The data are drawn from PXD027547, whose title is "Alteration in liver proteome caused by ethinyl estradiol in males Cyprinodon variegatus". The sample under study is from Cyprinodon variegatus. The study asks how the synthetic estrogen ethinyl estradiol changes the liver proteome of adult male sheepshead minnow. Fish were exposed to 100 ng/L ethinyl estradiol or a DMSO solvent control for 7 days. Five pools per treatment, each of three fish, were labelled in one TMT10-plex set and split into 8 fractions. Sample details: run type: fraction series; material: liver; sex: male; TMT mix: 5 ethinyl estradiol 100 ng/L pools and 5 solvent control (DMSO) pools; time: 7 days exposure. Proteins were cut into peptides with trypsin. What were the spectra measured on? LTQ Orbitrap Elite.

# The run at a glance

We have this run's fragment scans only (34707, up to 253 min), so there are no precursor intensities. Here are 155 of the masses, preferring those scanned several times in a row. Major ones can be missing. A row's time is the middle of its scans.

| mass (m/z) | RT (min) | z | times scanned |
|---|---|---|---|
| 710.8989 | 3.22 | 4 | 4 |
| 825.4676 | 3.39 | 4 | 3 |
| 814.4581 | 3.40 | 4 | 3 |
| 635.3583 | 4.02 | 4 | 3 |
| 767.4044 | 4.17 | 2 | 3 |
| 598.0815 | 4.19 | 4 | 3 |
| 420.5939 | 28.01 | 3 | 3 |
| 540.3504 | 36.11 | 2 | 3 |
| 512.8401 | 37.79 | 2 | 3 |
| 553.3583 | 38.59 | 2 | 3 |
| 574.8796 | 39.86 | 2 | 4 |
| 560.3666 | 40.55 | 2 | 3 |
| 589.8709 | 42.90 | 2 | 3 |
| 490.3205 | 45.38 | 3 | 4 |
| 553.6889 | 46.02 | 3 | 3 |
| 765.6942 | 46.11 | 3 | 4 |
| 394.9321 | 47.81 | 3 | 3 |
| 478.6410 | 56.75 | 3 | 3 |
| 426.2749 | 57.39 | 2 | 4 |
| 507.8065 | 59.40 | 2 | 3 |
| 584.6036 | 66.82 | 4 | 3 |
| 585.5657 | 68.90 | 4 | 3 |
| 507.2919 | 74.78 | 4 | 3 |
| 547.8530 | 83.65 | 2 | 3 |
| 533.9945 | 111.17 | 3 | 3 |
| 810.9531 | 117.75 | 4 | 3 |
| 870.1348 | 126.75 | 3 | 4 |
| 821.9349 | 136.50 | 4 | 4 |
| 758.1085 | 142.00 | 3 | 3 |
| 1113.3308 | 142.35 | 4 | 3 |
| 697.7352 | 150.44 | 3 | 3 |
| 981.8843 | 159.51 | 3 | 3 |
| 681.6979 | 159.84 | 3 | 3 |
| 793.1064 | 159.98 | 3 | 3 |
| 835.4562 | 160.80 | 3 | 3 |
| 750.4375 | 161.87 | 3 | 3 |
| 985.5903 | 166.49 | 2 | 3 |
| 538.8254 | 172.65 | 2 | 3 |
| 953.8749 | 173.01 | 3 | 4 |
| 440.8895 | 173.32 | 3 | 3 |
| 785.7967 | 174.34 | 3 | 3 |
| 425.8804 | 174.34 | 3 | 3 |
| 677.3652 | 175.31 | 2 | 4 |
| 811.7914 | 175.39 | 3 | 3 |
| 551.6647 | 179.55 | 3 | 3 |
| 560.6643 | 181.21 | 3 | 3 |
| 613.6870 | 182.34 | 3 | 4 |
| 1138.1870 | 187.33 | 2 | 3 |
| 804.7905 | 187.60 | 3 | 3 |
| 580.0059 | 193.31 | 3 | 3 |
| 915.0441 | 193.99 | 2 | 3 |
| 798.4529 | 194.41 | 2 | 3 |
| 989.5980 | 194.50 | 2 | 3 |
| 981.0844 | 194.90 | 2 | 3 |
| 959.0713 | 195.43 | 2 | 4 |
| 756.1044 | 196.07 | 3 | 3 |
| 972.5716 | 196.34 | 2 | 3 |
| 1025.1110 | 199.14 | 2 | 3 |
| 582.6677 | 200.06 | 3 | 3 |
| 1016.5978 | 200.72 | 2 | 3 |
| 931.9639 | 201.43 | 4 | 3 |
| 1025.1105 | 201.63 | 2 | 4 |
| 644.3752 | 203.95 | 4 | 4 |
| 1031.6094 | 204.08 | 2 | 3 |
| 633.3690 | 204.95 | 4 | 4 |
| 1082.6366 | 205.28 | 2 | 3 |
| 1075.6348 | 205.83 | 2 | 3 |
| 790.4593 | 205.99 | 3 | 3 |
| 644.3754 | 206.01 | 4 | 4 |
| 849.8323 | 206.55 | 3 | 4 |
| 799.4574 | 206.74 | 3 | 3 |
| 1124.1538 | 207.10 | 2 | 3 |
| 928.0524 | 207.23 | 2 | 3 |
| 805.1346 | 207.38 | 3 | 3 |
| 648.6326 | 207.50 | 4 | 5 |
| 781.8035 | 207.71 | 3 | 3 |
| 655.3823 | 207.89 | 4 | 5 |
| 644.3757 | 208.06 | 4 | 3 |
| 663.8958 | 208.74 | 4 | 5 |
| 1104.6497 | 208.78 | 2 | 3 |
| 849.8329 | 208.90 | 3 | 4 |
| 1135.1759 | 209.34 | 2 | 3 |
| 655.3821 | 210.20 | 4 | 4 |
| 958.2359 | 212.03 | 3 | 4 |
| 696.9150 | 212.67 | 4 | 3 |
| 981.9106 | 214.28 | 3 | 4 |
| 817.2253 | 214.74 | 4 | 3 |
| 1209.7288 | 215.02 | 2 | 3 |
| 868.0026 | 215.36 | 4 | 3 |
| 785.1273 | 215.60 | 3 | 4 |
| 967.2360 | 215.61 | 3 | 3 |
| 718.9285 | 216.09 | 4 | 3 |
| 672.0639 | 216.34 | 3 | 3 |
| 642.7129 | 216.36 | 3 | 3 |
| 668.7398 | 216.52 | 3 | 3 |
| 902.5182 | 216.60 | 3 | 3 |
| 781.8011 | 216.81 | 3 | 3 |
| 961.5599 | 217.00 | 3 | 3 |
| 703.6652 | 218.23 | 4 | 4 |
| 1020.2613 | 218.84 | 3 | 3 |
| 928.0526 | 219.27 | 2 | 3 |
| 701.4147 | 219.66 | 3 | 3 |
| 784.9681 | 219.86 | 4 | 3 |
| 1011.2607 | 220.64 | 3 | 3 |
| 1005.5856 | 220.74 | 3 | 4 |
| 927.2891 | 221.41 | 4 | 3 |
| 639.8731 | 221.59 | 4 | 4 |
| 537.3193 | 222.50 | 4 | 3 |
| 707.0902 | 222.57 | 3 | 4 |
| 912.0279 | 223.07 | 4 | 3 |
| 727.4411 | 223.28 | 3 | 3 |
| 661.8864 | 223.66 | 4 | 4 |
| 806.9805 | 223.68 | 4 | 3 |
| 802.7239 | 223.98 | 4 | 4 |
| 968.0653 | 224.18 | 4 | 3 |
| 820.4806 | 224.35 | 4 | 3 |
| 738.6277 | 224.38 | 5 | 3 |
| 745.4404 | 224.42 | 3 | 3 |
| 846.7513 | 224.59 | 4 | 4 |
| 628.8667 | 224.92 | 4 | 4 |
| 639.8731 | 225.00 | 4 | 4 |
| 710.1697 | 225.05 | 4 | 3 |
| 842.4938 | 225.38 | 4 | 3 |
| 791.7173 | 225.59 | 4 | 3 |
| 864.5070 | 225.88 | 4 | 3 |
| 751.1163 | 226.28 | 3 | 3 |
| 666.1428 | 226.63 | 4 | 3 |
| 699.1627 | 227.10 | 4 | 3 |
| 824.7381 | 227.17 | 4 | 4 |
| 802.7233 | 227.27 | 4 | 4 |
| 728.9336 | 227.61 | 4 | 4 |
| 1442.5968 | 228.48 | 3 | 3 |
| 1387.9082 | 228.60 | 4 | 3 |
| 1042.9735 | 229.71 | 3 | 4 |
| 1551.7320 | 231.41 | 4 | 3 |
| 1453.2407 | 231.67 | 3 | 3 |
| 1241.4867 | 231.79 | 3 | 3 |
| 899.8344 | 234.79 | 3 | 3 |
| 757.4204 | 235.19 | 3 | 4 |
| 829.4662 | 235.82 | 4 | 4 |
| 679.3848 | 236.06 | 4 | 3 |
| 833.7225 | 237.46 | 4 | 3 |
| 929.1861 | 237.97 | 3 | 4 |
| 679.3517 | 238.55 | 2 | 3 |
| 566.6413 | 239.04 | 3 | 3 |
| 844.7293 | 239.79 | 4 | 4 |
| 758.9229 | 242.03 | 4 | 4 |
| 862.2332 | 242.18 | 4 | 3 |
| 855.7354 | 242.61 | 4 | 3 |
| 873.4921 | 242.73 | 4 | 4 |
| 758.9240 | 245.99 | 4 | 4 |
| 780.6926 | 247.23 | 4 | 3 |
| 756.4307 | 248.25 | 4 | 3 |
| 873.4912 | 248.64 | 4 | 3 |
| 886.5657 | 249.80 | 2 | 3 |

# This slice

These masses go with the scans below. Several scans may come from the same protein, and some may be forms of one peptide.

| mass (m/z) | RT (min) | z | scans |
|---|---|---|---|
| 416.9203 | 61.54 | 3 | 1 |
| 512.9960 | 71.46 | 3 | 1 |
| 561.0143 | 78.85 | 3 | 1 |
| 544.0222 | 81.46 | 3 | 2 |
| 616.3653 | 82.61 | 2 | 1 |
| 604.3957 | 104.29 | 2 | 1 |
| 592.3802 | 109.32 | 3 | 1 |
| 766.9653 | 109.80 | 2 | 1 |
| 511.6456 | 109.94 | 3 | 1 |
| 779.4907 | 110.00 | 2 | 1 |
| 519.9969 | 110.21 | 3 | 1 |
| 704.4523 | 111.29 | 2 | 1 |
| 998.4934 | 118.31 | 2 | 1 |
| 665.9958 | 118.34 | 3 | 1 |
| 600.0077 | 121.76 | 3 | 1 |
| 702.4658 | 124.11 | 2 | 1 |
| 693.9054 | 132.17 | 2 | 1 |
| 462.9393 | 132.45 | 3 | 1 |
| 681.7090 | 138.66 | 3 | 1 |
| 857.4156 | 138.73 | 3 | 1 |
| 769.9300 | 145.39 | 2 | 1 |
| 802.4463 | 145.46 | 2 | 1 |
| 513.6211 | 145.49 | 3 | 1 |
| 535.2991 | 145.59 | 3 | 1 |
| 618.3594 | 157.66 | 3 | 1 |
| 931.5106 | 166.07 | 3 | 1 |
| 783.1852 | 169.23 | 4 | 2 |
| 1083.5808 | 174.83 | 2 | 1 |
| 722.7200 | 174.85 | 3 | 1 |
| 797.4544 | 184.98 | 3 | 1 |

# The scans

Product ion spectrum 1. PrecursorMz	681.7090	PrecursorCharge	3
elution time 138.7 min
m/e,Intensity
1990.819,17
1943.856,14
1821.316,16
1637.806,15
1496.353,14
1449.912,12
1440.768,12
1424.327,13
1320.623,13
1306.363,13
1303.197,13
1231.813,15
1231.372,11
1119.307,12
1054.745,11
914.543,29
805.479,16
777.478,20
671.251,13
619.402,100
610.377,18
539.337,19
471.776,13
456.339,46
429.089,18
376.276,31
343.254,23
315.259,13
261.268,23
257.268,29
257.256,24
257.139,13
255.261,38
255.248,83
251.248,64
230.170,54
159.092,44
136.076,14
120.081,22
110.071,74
Peak annotations:
ion	m/z
y1 +K[+229.1629]	376.276
y2 +Y	539.337
y3 +A	610.377
b1 +[+229.1629]-I	343.254
b2 +L	456.339
b3 +Y	619.402
b4 +W	805.479
b5++ +H	471.776
a1	315.259
imm(H)	110.071
imm(F)	120.081
imm(Y)	136.076
imm(W)	159.092
intact tag	230.170
Sequence: [+229.1629]-ILYWHFDQTAYK[+229.1629] [98%]

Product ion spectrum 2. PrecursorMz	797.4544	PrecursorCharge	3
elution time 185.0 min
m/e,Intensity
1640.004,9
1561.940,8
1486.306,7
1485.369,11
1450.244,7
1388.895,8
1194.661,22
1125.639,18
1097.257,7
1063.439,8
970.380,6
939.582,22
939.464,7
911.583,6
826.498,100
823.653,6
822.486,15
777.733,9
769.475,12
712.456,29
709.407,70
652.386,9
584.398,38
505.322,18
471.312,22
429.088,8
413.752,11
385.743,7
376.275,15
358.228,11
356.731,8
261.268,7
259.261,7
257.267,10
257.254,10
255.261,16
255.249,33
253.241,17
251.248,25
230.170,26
Peak annotations:
ion	m/z
y1 +K[+229.1629]	376.275
y2 +E	505.322
y3 +F	652.386
y4 +G	709.407
y5 +L	822.486
b1 +[+229.1629]-Q	358.228
b2 +L	471.312
b3 +I	584.398
b4 +Q	712.456
b5 +G	769.475
b6 +G	826.498
b7 +L	939.582
b9 +AD	1125.639
a7	911.583
intact tag	230.170
Sequence: [+229.1629]-QLIQGGLADC[+57.0215]VLALGFEK[+229.1629] [99%]

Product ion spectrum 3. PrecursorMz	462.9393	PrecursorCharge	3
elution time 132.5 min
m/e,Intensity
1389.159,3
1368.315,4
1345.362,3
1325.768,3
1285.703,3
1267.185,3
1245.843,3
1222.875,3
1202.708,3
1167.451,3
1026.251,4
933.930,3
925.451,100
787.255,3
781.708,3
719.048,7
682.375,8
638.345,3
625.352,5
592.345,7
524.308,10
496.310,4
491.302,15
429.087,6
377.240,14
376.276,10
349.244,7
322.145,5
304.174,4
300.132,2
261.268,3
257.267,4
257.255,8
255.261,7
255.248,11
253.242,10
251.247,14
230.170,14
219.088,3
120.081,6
Peak annotations:
ion	m/z
y1 +K[+229.1629]	376.276
y2 +D	491.302
y3 +T	592.345
b1 +[+229.1629]-F	377.240
b2 +F	524.308
b3 +T	625.352
b4 +G	682.375
a1	349.244
a2	496.310
imm(F)	120.081
intact tag	230.170
Sequence: [+229.1629]-FFTGLTDK[+229.1629] [99%]

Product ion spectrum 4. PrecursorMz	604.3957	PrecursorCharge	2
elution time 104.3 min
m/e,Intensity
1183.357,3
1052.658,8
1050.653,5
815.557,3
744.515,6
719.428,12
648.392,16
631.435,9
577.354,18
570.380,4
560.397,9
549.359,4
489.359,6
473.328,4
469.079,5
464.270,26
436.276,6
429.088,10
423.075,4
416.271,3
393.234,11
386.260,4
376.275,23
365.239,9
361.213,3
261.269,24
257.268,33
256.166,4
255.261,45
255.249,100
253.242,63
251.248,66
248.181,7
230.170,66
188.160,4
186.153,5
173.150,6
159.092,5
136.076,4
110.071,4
Peak annotations:
ion	m/z
y1 +K[+229.1629]	376.275
y2 +I	489.359
y3 +A	560.397
y4 +A	631.435
y5 +I	744.515
y6 +A	815.557
b1 +[+229.1629]-Y	393.234
b2 +A	464.270
b3 +I	577.354
b4 +A	648.392
b5 +A	719.428
a1	365.239
a2	436.276
a3	549.359
internal AIA	256.166
imm(Y)	136.076
intact tag	230.170
Sequence: [+229.1629]-YAIAAIK[+229.1629] [99%]

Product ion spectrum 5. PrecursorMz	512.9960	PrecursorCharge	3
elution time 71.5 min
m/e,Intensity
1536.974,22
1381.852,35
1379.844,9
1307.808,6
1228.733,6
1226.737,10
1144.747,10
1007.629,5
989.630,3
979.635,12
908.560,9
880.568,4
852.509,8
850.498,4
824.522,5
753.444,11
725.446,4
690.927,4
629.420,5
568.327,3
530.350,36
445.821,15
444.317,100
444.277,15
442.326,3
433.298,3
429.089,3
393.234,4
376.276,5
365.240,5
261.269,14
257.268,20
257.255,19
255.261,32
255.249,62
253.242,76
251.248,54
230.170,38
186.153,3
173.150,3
Peak annotations:
ion	m/z
y1 +K[+229.1629]	376.276
y2 +G	433.298
y3 +P	530.350
y4 +V	629.420
y7 +TGK[+229.1629]	1144.747
b1 +[+229.1629]-Y	393.234
b4 +TGK[+229.1629]	908.560
b5 +V	1007.629
a1	365.240
a4	880.568
a5	979.635
precursor	1536.974
intact tag	230.170
Sequence: [+229.1629]-YTGK[+229.1629]VPGK[+229.1629] [90%]

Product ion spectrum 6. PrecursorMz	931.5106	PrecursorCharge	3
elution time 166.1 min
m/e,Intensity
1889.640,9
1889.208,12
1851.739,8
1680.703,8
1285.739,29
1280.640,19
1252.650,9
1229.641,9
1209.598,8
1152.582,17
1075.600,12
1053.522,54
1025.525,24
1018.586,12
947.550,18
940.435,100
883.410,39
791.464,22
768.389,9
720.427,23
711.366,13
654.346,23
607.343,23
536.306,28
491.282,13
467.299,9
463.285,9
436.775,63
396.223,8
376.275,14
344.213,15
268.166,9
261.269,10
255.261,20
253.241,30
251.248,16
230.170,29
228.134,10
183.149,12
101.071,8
Peak annotations:
ion	m/z
y1 +K[+229.1629]	376.275
y2 +C[+57.0215]	536.306
y3 +A	607.343
y4 +L	720.427
y5 +A	791.464
y7 +GV	947.550
y8 +A	1018.586
y9 +G	1075.600
y11 +PL	1285.739
b1 +[+229.1629]-N	344.213
b2 +F	491.282
b3 +Y	654.346
b4 +G	711.366
b5 +G	768.389
b6 +N[+0.9840]	883.410
b7 +G	940.435
b8 +I	1053.522
b9 +V	1152.582
b10 +G	1209.598
b11 +A	1280.640
a2	463.285
a8	1025.525
a11	1252.650
internal QV	228.134
internal PLG	268.166
internal AQVP	396.223
imm(Q)	101.071
intact tag	230.170
Sequence: [+229.1629]-NFYGGN[+0.9840]GIVGAQVPLGAGVALAC[+57.0215]K[+229.1629] [99%]

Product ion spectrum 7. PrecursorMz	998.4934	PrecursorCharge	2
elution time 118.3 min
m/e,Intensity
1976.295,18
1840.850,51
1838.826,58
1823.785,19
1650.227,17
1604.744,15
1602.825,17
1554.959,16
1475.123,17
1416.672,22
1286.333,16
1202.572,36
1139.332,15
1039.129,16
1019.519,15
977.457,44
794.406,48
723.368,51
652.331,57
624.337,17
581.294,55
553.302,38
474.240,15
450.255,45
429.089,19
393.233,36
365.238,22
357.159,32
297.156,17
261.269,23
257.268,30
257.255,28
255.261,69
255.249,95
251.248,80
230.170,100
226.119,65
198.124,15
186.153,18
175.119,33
Peak annotations:
ion	m/z
y1 +R	175.119
y5	474.240
y9	977.457
y12 +PGA	1202.572
b1 +[+229.1629]-Y	393.233
b2 +G	450.255
b3 +M	581.294
b4 +A	652.331
b5 +A	723.368
b6 +A	794.406
b9 +PGA	1019.519
a1	365.238
a3	553.302
a4	624.337
internal APG	226.119
internal APQ	297.156
internal PQM	357.159
intact tag	230.170
Sequence: [+229.1629]-YGMAAAPGAPQMFGNAGR [99%]

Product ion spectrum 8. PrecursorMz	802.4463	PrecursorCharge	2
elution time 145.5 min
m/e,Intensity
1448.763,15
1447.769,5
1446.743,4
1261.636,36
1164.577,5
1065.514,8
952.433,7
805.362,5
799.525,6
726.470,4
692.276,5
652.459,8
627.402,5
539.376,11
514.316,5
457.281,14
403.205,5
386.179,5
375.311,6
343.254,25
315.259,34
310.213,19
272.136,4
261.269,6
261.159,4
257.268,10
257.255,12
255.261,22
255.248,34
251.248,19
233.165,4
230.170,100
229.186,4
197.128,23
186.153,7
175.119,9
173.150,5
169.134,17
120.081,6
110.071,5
Peak annotations:
ion	m/z
y1 +R	175.119
y3 +NN	403.205
y5 +C[+57.0215]E	692.276
y6 +I	805.362
y7 +F	952.433
y8 +I	1065.514
y9 +V	1164.577
y10 +P	1261.636
b1 +[+229.1629]-L	343.254
b3 +PV	539.376
b4 +I	652.459
b5 +F	799.525
y2-NH3	272.136
y3-NH3	386.179
a1	315.259
internal PVI	310.213
internal PVIF	457.281
imm(F)	120.081
intact tag	230.170
Sequence: [+229.1629]-LPVIFIC[+57.0215]ENNR [99%]

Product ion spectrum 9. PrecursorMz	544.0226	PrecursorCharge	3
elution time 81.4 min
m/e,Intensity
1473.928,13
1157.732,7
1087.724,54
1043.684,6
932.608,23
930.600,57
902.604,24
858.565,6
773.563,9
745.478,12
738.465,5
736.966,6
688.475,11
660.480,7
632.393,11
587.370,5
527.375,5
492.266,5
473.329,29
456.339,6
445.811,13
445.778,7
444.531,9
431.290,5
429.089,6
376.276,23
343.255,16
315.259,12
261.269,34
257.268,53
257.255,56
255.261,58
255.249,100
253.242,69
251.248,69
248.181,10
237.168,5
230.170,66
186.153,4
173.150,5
Peak annotations:
ion	m/z
y1 +K[+229.1629]	376.276
y2 +P	473.329
y2++	237.168
y3 +N	587.370
b2 +[+229.1629]-K[+229.1629]T	688.475
b4 +LE	930.600
b5 +I	1043.684
b6 +N	1157.732
a2	660.480
a3	773.563
a4	902.604
intact tag	230.170
Sequence: [+229.1629]-K[+229.1629]TLEINPK[+229.1629] [99%]

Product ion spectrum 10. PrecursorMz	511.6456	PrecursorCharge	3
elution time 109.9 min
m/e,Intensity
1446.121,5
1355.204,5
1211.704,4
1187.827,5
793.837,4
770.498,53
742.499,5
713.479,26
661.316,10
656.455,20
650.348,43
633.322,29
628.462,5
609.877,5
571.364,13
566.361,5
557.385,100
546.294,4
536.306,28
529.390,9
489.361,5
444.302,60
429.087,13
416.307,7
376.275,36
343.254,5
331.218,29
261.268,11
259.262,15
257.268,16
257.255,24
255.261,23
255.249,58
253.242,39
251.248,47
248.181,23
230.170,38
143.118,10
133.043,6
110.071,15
Peak annotations:
ion	m/z
y1 +K[+229.1629]	376.275
y2 +C[+57.0215]	536.306
y3 +N	650.348
b1 +[+229.1629]-T	331.218
b2 +I	444.302
b3 +L	557.385
b4 +V	656.455
b5 +G	713.479
b6 +G	770.498
y3-NH3	633.322
a2	416.307
a3	529.390
a4	628.462
a6	742.499
imm(C(cam))	133.043
intact tag	230.170
Sequence: [+229.1629]-TILVGGINC[+57.0215]K[+229.1629] [99%]

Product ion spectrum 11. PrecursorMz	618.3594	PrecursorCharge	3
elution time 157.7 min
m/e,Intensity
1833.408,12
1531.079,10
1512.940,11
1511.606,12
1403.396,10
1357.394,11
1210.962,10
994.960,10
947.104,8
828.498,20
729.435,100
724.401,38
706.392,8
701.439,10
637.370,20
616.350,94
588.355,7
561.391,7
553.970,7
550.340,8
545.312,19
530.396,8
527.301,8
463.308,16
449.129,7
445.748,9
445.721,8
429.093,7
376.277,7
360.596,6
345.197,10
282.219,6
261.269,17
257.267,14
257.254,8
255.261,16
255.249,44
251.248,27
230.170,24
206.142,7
Peak annotations:
ion	m/z
y1 +K[+229.1629]	376.277
y2 +S	463.308
y3 +S	550.340
y4 +S	637.370
y5 +S	724.401
b1 +[+229.1629]-D	345.197
b3 +LS	545.312
b4 +A	616.350
b5 +L	729.435
b6 +V	828.498
y5-H2O	706.392
b3-H2O	527.301
a4	588.355
a5	701.439
intact tag	230.170
Sequence: [+229.1629]-DLSALVTSLSSSSK[+229.1629] [99%]

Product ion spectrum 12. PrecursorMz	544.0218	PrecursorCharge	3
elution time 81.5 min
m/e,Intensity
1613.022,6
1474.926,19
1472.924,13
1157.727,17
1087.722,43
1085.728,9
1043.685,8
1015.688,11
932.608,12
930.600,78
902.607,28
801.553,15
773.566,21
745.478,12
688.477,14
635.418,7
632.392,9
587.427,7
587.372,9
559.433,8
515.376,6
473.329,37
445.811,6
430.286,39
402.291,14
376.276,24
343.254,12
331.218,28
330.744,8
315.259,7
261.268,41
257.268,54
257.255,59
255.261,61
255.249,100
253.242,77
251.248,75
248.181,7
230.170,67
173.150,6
Same precursor as scan 9 and at about the same time. Shared peaks include scan 9's b2, b4, b5, b6, y1, y2 and y3.
Peak annotations:
ion	m/z
y1 +K[+229.1629]	376.276
y2 +P	473.329
y3 +N	587.372
b1 +[+229.1629]-K[+229.1629]	587.427
b2 +T	688.477
b3 +L	801.553
b4 +E	930.600
b5 +I	1043.685
b6 +N	1157.727
a1	559.433
a3	773.566
a4	902.607
a5	1015.688
intact tag	230.170
Sequence: [+229.1629]-K[+229.1629]TLEINPK[+229.1629] [99%]

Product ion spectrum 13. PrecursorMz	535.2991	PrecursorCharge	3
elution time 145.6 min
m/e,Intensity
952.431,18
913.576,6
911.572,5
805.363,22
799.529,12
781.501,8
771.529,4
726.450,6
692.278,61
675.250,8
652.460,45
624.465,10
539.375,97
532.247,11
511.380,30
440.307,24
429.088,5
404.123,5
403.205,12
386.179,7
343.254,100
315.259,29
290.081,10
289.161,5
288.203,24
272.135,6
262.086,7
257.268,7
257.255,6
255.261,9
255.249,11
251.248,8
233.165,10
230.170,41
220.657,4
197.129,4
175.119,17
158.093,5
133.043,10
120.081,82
The same neutral mass as scan 8, in a different charge state and at about the same time. The peaks in common include scan 8's b3, b4, b5, y1, y3, y5, y6 and y7.
Peak annotations:
ion	m/z
y1 +R	175.119
y2 +N	289.161
y3 +N	403.205
y4 +E	532.247
y5 +C[+57.0215]	692.278
y6 +I	805.363
y7 +F	952.431
b1 +[+229.1629]-L	343.254
b2 +P	440.307
b3 +V	539.375
b4 +I	652.460
b5 +F	799.529
y1-NH3	158.093
y2-NH3	272.135
y3-NH3	386.179
y5-NH3	675.250
a1	315.259
a3	511.380
a4	624.465
a5	771.529
internal PV	197.129
internal C[+57.0215]E-CO	262.086
internal C[+57.0215]E	290.081
internal C[+57.0215]EN	404.123
imm(F)	120.081
imm(C(cam))	133.043
intact tag	230.170
Sequence: [+229.1629]-LPVIFIC[+57.0215]ENNR [99%]

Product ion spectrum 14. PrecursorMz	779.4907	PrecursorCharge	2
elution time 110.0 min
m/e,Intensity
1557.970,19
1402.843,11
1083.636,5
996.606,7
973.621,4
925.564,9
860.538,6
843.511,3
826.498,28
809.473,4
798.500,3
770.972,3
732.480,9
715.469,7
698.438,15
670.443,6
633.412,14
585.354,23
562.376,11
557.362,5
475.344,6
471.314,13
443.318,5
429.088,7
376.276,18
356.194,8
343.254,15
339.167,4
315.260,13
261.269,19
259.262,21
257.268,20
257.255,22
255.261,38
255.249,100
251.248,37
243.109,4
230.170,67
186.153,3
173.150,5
Peak annotations:
ion	m/z
y1 +K[+229.1629]	376.276
y2 +V	475.344
y3 +S	562.376
y4 +A	633.412
y5 +V	732.480
y6 +Q	860.538
y7 +L	973.621
b1 +[+229.1629]-L	343.254
b2 +Q	471.314
b3 +N	585.354
b4 +L	698.438
b5 +Q	826.498
b6 +V	925.564
b7 +A	996.606
b8 +S	1083.636
y6-NH3	843.511
b5-NH3	809.473
a1	315.260
a2	443.318
a3	557.362
a4	670.443
a5	798.500
precursor-NH3++	770.972
precursor	1557.970
internal QNL	356.194
intact tag	230.170
Sequence: [+229.1629]-LQNLQVASVK[+229.1629] [99%]

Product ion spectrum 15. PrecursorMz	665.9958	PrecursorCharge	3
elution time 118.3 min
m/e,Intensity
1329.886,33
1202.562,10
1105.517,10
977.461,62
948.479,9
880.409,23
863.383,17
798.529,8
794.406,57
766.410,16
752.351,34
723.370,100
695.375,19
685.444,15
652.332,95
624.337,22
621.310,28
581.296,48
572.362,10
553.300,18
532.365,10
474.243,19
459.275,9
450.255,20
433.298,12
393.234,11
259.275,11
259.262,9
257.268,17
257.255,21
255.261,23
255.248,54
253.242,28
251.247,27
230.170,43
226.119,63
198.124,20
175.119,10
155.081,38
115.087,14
Same neutral mass as scan 7, in a different charge state and at about the same time. Recurring here: that scan's b2, b3, b4, b5, b6, y1, y5 and y9.
Peak annotations:
ion	m/z
y1 +R	175.119
y5	474.243
y6 +F	621.310
y7 +M	752.351
y8 +Q	880.409
y9 +P	977.461
y11 +GA	1105.517
b1 +[+229.1629]-Y	393.234
b2 +G	450.255
b3 +M	581.296
b4 +A	652.332
b5 +A	723.370
b6 +A	794.406
b8 +PG	948.479
y8-NH3	863.383
a3	553.300
a4	624.337
a5	695.375
a6	766.410
internal PG	155.081
internal PQ-CO	198.124
internal PQ	226.119
intact tag	230.170
Sequence: [+229.1629]-YGMAAAPGAPQMFGNAGR [99%]

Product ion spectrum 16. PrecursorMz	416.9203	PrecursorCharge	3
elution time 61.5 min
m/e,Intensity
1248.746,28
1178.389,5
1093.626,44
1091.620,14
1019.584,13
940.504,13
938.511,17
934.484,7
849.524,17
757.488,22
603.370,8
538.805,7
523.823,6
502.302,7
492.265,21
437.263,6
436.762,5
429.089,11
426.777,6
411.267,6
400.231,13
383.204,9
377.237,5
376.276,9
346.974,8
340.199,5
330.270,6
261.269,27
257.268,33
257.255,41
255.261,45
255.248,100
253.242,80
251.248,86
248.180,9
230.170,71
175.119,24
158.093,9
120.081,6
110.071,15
Peak annotations:
ion	m/z
y1 +R	175.119
y4 +PGA	400.231
y5 +K[+229.1629]	757.488
y6++ +D	436.762
b1 +[+229.1629]-F	377.237
b2 +D	492.265
b3 +K[+229.1629]	849.524
b5++ +PG	502.302
y1-NH3	158.093
y4-NH3	383.204
precursor	1248.746
imm(F)	120.081
intact tag	230.170
Sequence: [+229.1629]-FDK[+229.1629]PGAR [99%]

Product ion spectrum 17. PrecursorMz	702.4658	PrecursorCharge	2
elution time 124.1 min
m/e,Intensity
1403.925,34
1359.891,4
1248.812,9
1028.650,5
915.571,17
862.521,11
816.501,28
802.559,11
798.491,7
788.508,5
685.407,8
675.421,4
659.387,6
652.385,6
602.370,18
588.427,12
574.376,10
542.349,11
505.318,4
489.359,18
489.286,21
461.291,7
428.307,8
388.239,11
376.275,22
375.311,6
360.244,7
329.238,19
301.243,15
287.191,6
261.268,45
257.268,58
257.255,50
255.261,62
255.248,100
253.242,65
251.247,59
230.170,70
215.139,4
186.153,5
Peak annotations:
ion	m/z
y1 +K[+229.1629]	376.275
y2 +L	489.359
y3 +V	588.427
y5 +TL	802.559
b1 +[+229.1629]-G	287.191
b2 +T	388.239
b3 +T	489.286
b4 +I	602.370
b6 +TL	816.501
b7 +V	915.571
b8 +L	1028.650
b5-H2O	685.407
b6-H2O	798.491
a2	360.244
a3	461.291
a4	574.376
a6	788.508
precursor	1403.925
intact tag	230.170
Sequence: [+229.1629]-GTTITLVLK[+229.1629] [99%]

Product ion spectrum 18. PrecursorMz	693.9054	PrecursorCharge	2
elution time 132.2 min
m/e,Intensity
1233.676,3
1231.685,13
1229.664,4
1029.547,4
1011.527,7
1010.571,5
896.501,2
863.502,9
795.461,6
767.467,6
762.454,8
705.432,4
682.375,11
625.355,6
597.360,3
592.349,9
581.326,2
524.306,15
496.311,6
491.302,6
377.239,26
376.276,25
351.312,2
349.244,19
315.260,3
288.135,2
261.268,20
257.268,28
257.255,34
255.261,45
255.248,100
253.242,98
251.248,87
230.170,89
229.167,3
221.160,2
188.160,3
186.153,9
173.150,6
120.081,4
The same neutral mass as scan 3, at another charge and at about the same time. Shared peaks include that scan's b1, b2, b3, b4, y1, y2 and y3.
Peak annotations:
ion	m/z
y1 +K[+229.1629]	376.276
y2 +D	491.302
y3 +T	592.349
y4 +L	705.432
y5 +G	762.454
y6 +T	863.502
y7 +F	1010.571
b1 +[+229.1629]-F	377.239
b2 +F	524.306
b3 +T	625.355
b4 +G	682.375
b5 +L	795.461
b6 +T	896.501
b7 +D	1011.527
a1	349.244
a2	496.311
a3	597.360
a5	767.467
imm(F)	120.081
intact tag	230.170
Sequence: [+229.1629]-FFTGLTDK[+229.1629] [99%]

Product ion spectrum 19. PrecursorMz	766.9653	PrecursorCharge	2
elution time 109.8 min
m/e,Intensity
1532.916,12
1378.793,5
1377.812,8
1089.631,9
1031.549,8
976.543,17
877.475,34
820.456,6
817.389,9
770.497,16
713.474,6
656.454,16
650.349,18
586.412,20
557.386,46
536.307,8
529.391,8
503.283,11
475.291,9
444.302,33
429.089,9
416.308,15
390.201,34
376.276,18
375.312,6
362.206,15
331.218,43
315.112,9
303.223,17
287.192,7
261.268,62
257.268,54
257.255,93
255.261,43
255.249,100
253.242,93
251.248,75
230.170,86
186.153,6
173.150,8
Same neutral mass as scan 10, at another charge and at about the same time. Recurring here: scan 10's b2, b3, b4, b5, b6, y1, y2 and y3.
Peak annotations:
ion	m/z
y1 +K[+229.1629]	376.276
y2 +C[+57.0215]	536.307
y3 +N	650.349
y5 +GI	820.456
y6 +G	877.475
y7 +V	976.543
y8 +L	1089.631
b1 +[+229.1629]-T	331.218
b2 +I	444.302
b3 +L	557.386
b4 +V	656.454
b5 +G	713.474
b6 +G	770.497
a1	303.223
a2	416.308
a3	529.391
precursor	1532.916
intact tag	230.170
Sequence: [+229.1629]-TILVGGINC[+57.0215]K[+229.1629] [99%]

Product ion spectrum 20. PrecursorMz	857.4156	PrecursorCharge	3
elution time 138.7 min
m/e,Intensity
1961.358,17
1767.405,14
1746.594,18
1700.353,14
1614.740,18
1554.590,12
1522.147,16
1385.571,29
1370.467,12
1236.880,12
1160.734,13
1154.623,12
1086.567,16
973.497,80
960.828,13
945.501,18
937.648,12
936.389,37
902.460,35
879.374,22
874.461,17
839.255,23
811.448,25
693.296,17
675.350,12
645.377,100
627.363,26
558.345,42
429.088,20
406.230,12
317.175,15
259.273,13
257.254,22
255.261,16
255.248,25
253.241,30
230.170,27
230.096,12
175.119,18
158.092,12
Peak annotations:
ion	m/z
y1 +R	175.119
y6	693.296
y7 +W	879.374
y8 +G	936.389
y12	1385.571
b3 +[+229.1629]-LTN	558.345
b4 +S	645.377
b6 +PC[+57.0215]	902.460
b7 +A	973.497
b8 +L	1086.567
y1-NH3	158.092
b4-H2O	627.363
a6	874.461
a7	945.501
intact tag	230.170
Sequence: [+229.1629]-LTNSPC[+57.0215]ALVASQYGWSGNMER [99%]

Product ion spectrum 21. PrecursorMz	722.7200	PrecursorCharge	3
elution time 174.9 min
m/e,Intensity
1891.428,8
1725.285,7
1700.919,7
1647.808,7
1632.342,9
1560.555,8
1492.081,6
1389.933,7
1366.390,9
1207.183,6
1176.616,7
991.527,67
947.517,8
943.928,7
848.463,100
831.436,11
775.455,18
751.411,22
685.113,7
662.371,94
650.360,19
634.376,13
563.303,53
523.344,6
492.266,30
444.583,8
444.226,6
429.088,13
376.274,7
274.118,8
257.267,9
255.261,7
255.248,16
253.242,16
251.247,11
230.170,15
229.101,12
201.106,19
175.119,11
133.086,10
Peak annotations:
ion	m/z
y1 +R	175.119
y6	650.360
y7 +T	751.411
y8 +P	848.463
b2 +[+229.1629]-FD	492.266
b3 +A	563.303
b4 +V	662.371
b5 +L	775.455
b7 +TD	991.527
y8-NH3	831.436
a4	634.376
internal PM-CO	201.106
internal PM	229.101
intact tag	230.170
Sequence: [+229.1629]-FDAVLTDPMVPTGSFIAR [99%]

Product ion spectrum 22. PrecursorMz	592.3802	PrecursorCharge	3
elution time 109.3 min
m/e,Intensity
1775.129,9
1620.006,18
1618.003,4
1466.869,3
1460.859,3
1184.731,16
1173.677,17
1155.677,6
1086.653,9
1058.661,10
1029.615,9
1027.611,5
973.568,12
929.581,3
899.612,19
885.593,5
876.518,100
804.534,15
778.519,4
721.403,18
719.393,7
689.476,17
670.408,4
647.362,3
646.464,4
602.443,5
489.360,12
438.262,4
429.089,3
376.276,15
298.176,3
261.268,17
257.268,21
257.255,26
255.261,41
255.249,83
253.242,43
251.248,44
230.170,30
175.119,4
Peak annotations:
ion	m/z
y1 +K[+229.1629]	376.276
y2 +L	489.360
y3 +L	602.443
y4 +S	689.476
y6 +PI	899.612
b4	876.518
b5 +P	973.568
b6 +I	1086.653
b7 +S	1173.677
b7-H2O	1155.677
a2	646.464
a6	1058.661
precursor	1775.129
internal PIS	298.176
intact tag	230.170
Sequence: [+229.1629]-SK[+229.1629]SDPISLLK[+229.1629] [99%]

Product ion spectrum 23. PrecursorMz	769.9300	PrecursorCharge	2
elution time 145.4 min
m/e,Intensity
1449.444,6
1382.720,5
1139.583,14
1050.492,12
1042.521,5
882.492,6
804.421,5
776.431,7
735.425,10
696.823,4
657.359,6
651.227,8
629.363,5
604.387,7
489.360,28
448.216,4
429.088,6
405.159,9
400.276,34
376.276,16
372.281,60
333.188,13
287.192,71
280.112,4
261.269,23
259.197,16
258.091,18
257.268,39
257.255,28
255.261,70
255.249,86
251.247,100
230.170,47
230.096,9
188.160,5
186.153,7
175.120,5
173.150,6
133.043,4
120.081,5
Peak annotations:
ion	m/z
y1 +K[+229.1629]	376.276
y2 +L	489.360
y3 +D	604.387
y4 +M	735.425
y5 +F	882.492
y6 +C[+57.0215]	1042.521
y7 +P	1139.583
b1 +[+229.1629]-G	287.192
b2 +I	400.276
b4 +PC[+57.0215]	657.359
b5 +F	804.421
b7 +MD	1050.492
a1	259.197
a2	372.281
a4	629.363
a5	776.431
internal PC[+57.0215]F	405.159
internal PC[+57.0215]FMD	651.227
imm(F)	120.081
imm(C(cam))	133.043
intact tag	230.170
Sequence: [+229.1629]-GIPC[+57.0215]FMDLK[+229.1629] [99%]

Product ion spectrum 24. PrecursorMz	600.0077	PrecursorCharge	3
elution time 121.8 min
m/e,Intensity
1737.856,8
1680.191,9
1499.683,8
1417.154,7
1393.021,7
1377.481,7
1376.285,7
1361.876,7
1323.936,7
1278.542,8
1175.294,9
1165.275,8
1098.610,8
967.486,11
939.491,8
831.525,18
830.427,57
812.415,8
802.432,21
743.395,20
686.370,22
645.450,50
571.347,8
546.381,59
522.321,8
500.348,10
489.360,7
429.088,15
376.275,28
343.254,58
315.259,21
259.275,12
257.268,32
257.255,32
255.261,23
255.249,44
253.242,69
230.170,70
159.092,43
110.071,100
Peak annotations:
ion	m/z
y1 +K[+229.1629]	376.275
y2 +I	489.360
y3 +G	546.381
y4 +V	645.450
y5 +W	831.525
b1 +[+229.1629]-I	343.254
b3 +PM	571.347
b4 +D	686.370
b5 +G	743.395
b6 +S	830.427
b7 +H	967.486
b6-H2O	812.415
a1	315.259
a6	802.432
a7	939.491
imm(H)	110.071
imm(W)	159.092
intact tag	230.170
Sequence: [+229.1629]-IPMDGSHWVGIK[+229.1629] [99%]

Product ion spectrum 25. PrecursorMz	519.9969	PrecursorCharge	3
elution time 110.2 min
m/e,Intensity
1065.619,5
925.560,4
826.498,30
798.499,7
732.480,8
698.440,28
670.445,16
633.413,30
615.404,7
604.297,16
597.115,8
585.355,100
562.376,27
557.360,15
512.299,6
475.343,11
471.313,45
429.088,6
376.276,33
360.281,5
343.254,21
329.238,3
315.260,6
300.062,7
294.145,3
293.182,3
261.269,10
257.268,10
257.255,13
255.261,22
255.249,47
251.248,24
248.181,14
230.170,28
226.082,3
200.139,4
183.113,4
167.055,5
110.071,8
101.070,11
The same neutral mass as scan 14, at another charge and at about the same time. Recurring here: scan 14's b4, b5, b6, y1, y2, y3, y4 and y5.
Peak annotations:
ion	m/z
y1 +K[+229.1629]	376.276
y2 +V	475.343
y3 +S	562.376
y4 +A	633.413
y5 +V	732.480
b1 +[+229.1629]-L	343.254
b2 +Q	471.313
b3 +N	585.355
b4 +L	698.440
b5 +Q	826.498
b6 +V	925.560
y4-H2O	615.404
b8-H2O	1065.619
a1	315.260
a3	557.360
a4	670.445
a5	798.499
imm(Q)	101.070
intact tag	230.170
Sequence: [+229.1629]-LQNLQVASVK[+229.1629] [99%]

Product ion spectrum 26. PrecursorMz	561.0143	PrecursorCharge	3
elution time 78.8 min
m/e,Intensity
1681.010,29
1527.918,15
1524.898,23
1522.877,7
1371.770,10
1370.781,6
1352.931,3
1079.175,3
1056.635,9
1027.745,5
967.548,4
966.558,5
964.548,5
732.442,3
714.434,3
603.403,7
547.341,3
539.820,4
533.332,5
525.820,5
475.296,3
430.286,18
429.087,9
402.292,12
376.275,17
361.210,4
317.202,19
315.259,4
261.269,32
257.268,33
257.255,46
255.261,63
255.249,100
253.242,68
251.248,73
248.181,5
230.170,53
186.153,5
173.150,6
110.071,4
Peak annotations:
ion	m/z
y1 +K[+229.1629]	376.275
y4 +GGL	603.403
y5 +E	732.442
b5++	475.296
b6++ +E	539.820
y5-H2O	714.434
intact tag	230.170
Sequence: [+229.1629]-GK[+229.1629]GTFEGGLK[+229.1629] [90%]

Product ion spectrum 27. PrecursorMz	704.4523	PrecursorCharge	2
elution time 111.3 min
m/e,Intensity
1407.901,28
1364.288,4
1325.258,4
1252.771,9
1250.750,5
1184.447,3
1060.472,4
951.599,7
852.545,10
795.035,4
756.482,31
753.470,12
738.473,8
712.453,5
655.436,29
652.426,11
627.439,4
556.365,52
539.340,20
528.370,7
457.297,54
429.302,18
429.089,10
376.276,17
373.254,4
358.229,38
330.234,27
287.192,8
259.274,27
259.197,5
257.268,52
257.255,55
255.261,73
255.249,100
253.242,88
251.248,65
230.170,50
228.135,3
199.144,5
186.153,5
Peak annotations:
ion	m/z
y1 +K[+229.1629]	376.276
y2 +Y	539.340
y3 +I	652.426
y4 +T	753.470
y5 +V	852.545
y6 +V	951.599
b1 +[+229.1629]-G	287.192
b2 +A	358.229
b3 +V	457.297
b4 +V	556.365
b5 +V	655.436
b6 +T	756.482
b6-H2O	738.473
a1	259.197
a2	330.234
a3	429.302
a4	528.370
a5	627.439
precursor	1407.901
intact tag	230.170
Sequence: [+229.1629]-GAVVVTIYK[+229.1629] [99%]

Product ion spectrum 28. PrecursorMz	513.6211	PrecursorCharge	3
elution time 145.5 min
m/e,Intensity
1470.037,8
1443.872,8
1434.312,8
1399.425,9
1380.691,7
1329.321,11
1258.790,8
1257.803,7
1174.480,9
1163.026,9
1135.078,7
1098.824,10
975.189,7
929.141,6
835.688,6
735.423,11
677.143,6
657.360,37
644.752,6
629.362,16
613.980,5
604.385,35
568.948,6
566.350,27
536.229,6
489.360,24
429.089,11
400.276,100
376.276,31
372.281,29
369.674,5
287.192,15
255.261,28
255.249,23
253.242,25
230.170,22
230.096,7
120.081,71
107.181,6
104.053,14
The same neutral mass as scan 23, at another charge and at about the same time. The peaks in common include scan 23's b1, b2, b4, y1, y2, y3 and y4.
Peak annotations:
ion	m/z
y1 +K[+229.1629]	376.276
y2 +L	489.360
y3 +D	604.385
y4 +M	735.423
b1 +[+229.1629]-G	287.192
b2 +I	400.276
b4 +PC[+57.0215]	657.360
a2	372.281
a4	629.362
imm(M)	104.053
imm(F)	120.081
intact tag	230.170
Sequence: [+229.1629]-GIPC[+57.0215]FMDLK[+229.1629] [99%]

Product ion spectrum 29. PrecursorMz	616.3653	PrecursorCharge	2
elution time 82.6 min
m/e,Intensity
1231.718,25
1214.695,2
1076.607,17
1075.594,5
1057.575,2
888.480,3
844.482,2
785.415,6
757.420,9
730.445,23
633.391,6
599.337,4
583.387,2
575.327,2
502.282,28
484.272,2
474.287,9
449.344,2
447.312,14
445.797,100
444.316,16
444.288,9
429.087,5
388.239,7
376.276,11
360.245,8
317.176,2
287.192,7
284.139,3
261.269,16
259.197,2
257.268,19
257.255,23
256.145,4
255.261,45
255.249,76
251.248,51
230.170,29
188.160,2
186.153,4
Peak annotations:
ion	m/z
y1 +K[+229.1629]	376.276
y2 +A	447.312
y3 +W	633.391
y4 +P	730.445
y5 +N	844.482
b1 +[+229.1629]-G	287.192
b2 +T	388.239
b3 +N	502.282
b4 +P	599.337
b5 +W	785.415
b3-H2O	484.272
a1	259.197
a2	360.245
a3	474.287
a5	757.420
precursor	1231.718
intact tag	230.170
Sequence: [+229.1629]-GTNPWAK[+229.1629] [99%]

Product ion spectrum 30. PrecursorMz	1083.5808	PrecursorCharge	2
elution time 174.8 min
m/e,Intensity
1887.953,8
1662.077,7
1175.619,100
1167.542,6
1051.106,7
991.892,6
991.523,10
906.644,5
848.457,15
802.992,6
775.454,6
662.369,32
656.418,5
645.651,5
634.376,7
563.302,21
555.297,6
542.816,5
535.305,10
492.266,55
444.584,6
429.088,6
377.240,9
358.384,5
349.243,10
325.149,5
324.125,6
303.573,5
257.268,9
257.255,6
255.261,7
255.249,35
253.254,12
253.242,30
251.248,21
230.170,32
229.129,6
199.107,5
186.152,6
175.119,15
Same neutral mass as scan 21, at another charge and at about the same time. Shared peaks include scan 21's b2, b3, b4, b5, b7, y1 and y8.
Peak annotations:
ion	m/z
y1 +R	175.119
y8	848.457
y11 +PMV	1175.619
b1 +[+229.1629]-F	377.240
b2 +D	492.266
b3 +A	563.302
b4 +V	662.369
b5 +L	775.454
b7 +TD	991.523
y2-NH3	229.129
a1	349.243
a3	535.305
a4	634.376
internal PT	199.107
intact tag	230.170
Sequence: [+229.1629]-FDAVLTDPMVPTGSFIAR [90%]

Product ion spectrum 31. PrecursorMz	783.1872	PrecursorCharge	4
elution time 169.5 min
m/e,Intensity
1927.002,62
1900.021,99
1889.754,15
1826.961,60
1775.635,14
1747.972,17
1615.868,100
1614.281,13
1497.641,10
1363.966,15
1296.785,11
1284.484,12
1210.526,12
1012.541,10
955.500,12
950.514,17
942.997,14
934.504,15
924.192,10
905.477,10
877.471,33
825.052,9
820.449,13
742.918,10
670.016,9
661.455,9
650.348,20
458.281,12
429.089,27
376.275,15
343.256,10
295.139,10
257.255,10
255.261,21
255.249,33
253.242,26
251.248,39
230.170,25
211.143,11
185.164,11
Relative to scan 19, the neutral mass is about 1596.80 Da heavier. Recurring here: scan 19's y1, y3, y5 and y6.
Peak annotations:
ion	m/z
y1 +K[+229.1629]	376.275
y3 +NC[+57.0215]	650.348
y5 +GI	820.449
y6 +G	877.471
b1 +[+229.1629]-I	343.256
b2 +D	458.281
b6	934.504
b11++	742.918
b12 +M	1615.868
b14 +PN	1826.961
b14-NH3++	905.477
b15-H2O++	955.500
b16-NH3++	1012.541
intact tag	230.170
Sequence: [+229.1629]-IDFTLDSPRPLMPNTILVGGINC[+57.0215]K[+229.1629] [90%]

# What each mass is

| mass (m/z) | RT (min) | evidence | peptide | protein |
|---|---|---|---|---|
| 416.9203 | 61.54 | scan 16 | [+229.1629]-FDK[+229.1629]PGAR | Sterol carrier protein 2 (A0A3Q2CYW3) |
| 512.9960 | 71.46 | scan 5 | [+229.1629]-YTGK[+229.1629]VPGK[+229.1629] | glucuronosyltransferase (A0A3Q2GNB6) |
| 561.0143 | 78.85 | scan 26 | [+229.1629]-GK[+229.1629]GTFEGGLK[+229.1629] | SUCLA2 |
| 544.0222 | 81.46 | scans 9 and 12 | [+229.1629]-K[+229.1629]TLEINPK[+229.1629] | Endoplasmin (A0A3Q2FP25) |
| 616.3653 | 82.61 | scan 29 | [+229.1629]-GTNPWAK[+229.1629] | Pyruvate dehydrogenase E1 component subunit alpha (A0A3Q2EC07) |
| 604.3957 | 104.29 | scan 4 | [+229.1629]-YAIAAIK[+229.1629] | Hepatocyte growth factor-regulated tyrosine kinase substrate (A0A3Q2CNW9) |
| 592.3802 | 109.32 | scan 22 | [+229.1629]-SK[+229.1629]SDPISLLK[+229.1629] | Pyruvate dehydrogenase E1 component subunit alpha (A0A3Q2EC07) |
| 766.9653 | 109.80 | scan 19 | [+229.1629]-TILVGGINC[+57.0215]K[+229.1629] | glucuronosyltransferase (A0A3Q2GNB6) |
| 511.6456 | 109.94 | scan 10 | [+229.1629]-TILVGGINC[+57.0215]K[+229.1629] | glucuronosyltransferase (A0A3Q2GNB6) |
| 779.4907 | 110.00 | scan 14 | [+229.1629]-LQNLQVASVK[+229.1629] | Sterol carrier protein 2 (A0A3Q2CYW3) |
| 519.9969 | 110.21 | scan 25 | [+229.1629]-LQNLQVASVK[+229.1629] | Sterol carrier protein 2 (A0A3Q2CYW3) |
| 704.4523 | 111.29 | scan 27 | [+229.1629]-GAVVVTIYK[+229.1629] | Sterol carrier protein 2 (A0A3Q2CYW3) |
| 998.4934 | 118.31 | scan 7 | [+229.1629]-YGMAAAPGAPQMFGNAGR | Sterol carrier protein 2 (A0A3Q2CYW3) |
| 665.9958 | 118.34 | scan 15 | [+229.1629]-YGMAAAPGAPQMFGNAGR | Sterol carrier protein 2 (A0A3Q2CYW3) |
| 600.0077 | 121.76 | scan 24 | [+229.1629]-IPMDGSHWVGIK[+229.1629] | glucuronosyltransferase (A0A3Q2GNB6) |
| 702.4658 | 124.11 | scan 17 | [+229.1629]-GTTITLVLK[+229.1629] | Endoplasmin (A0A3Q2FP25) |
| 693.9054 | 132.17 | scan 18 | [+229.1629]-FFTGLTDK[+229.1629] | glucuronosyltransferase (A0A3Q2GNB6) |
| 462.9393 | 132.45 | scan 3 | [+229.1629]-FFTGLTDK[+229.1629] | glucuronosyltransferase (A0A3Q2GNB6) |
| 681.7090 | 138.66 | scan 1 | [+229.1629]-ILYWHFDQTAYK[+229.1629] | glucuronosyltransferase (A0A3Q2GNB6) |
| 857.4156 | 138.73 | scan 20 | [+229.1629]-LTNSPC[+57.0215]ALVASQYGWSGNMER | Endoplasmin (A0A3Q2FP25) |
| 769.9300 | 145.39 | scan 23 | [+229.1629]-GIPC[+57.0215]FMDLK[+229.1629] | glucuronosyltransferase (A0A3Q2GNB6) |
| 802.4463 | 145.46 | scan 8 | [+229.1629]-LPVIFIC[+57.0215]ENNR | Pyruvate dehydrogenase E1 component subunit alpha (A0A3Q2EC07) |
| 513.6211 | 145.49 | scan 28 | [+229.1629]-GIPC[+57.0215]FMDLK[+229.1629] | glucuronosyltransferase (A0A3Q2GNB6) |
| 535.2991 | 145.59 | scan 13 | [+229.1629]-LPVIFIC[+57.0215]ENNR | Pyruvate dehydrogenase E1 component subunit alpha (A0A3Q2EC07) |
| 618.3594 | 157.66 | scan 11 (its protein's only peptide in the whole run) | [+229.1629]-DLSALVTSLSSSSK[+229.1629] | CWF19-like protein 1 (A0A3Q2DSM3) (rests on one peptide) |
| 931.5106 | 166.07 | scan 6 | [+229.1629]-NFYGGN[+0.9840]GIVGAQVPLGAGVALAC[+57.0215]K[+229.1629] | Pyruvate dehydrogenase E1 component subunit alpha (A0A3Q2EC07) |
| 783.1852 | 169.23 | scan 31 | [+229.1629]-IDFTLDSPRPLMPNTILVGGINC[+57.0215]K[+229.1629] | glucuronosyltransferase (A0A3Q2GNB6) |
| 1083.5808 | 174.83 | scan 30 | [+229.1629]-FDAVLTDPMVPTGSFIAR | glucuronosyltransferase (A0A3Q2GNB6) |
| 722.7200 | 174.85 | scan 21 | [+229.1629]-FDAVLTDPMVPTGSFIAR | glucuronosyltransferase (A0A3Q2GNB6) |
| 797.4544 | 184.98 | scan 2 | [+229.1629]-QLIQGGLADC[+57.0215]VLALGFEK[+229.1629] | Sterol carrier protein 2 (A0A3Q2CYW3) |

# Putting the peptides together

- Scans 1, 3, 5, 10, 18, 19, 21, 23, 24, 28, 30 and 31: 8 peptides of glucuronosyltransferase (A0A3Q2GNB6). These scans cover residues 62-73, 175-192, 204-212, 226-233, 255-266, 288-311 and 365-372 of its 552 residues.
- Scans 2, 7, 14, 15, 16, 25 and 27: 5 peptides of Sterol carrier protein 2 (A0A3Q2CYW3). These scans cover residues 19-25, 98-115, 143-160, 388-396 and 526-535 of its 538 residues.
- Scans 6, 8, 13, 22 and 29: 4 peptides of Pyruvate dehydrogenase E1 component subunit alpha (A0A3Q2EC07). These scans cover residues 159-182, 216-226, 312-321 and 379-385 of its 394 residues.
- Scans 9, 12, 17 and 20: 3 peptides of Endoplasmin (A0A3Q2FP25). These scans cover residues 244-252, 642-662 and 685-692 of its 796 residues.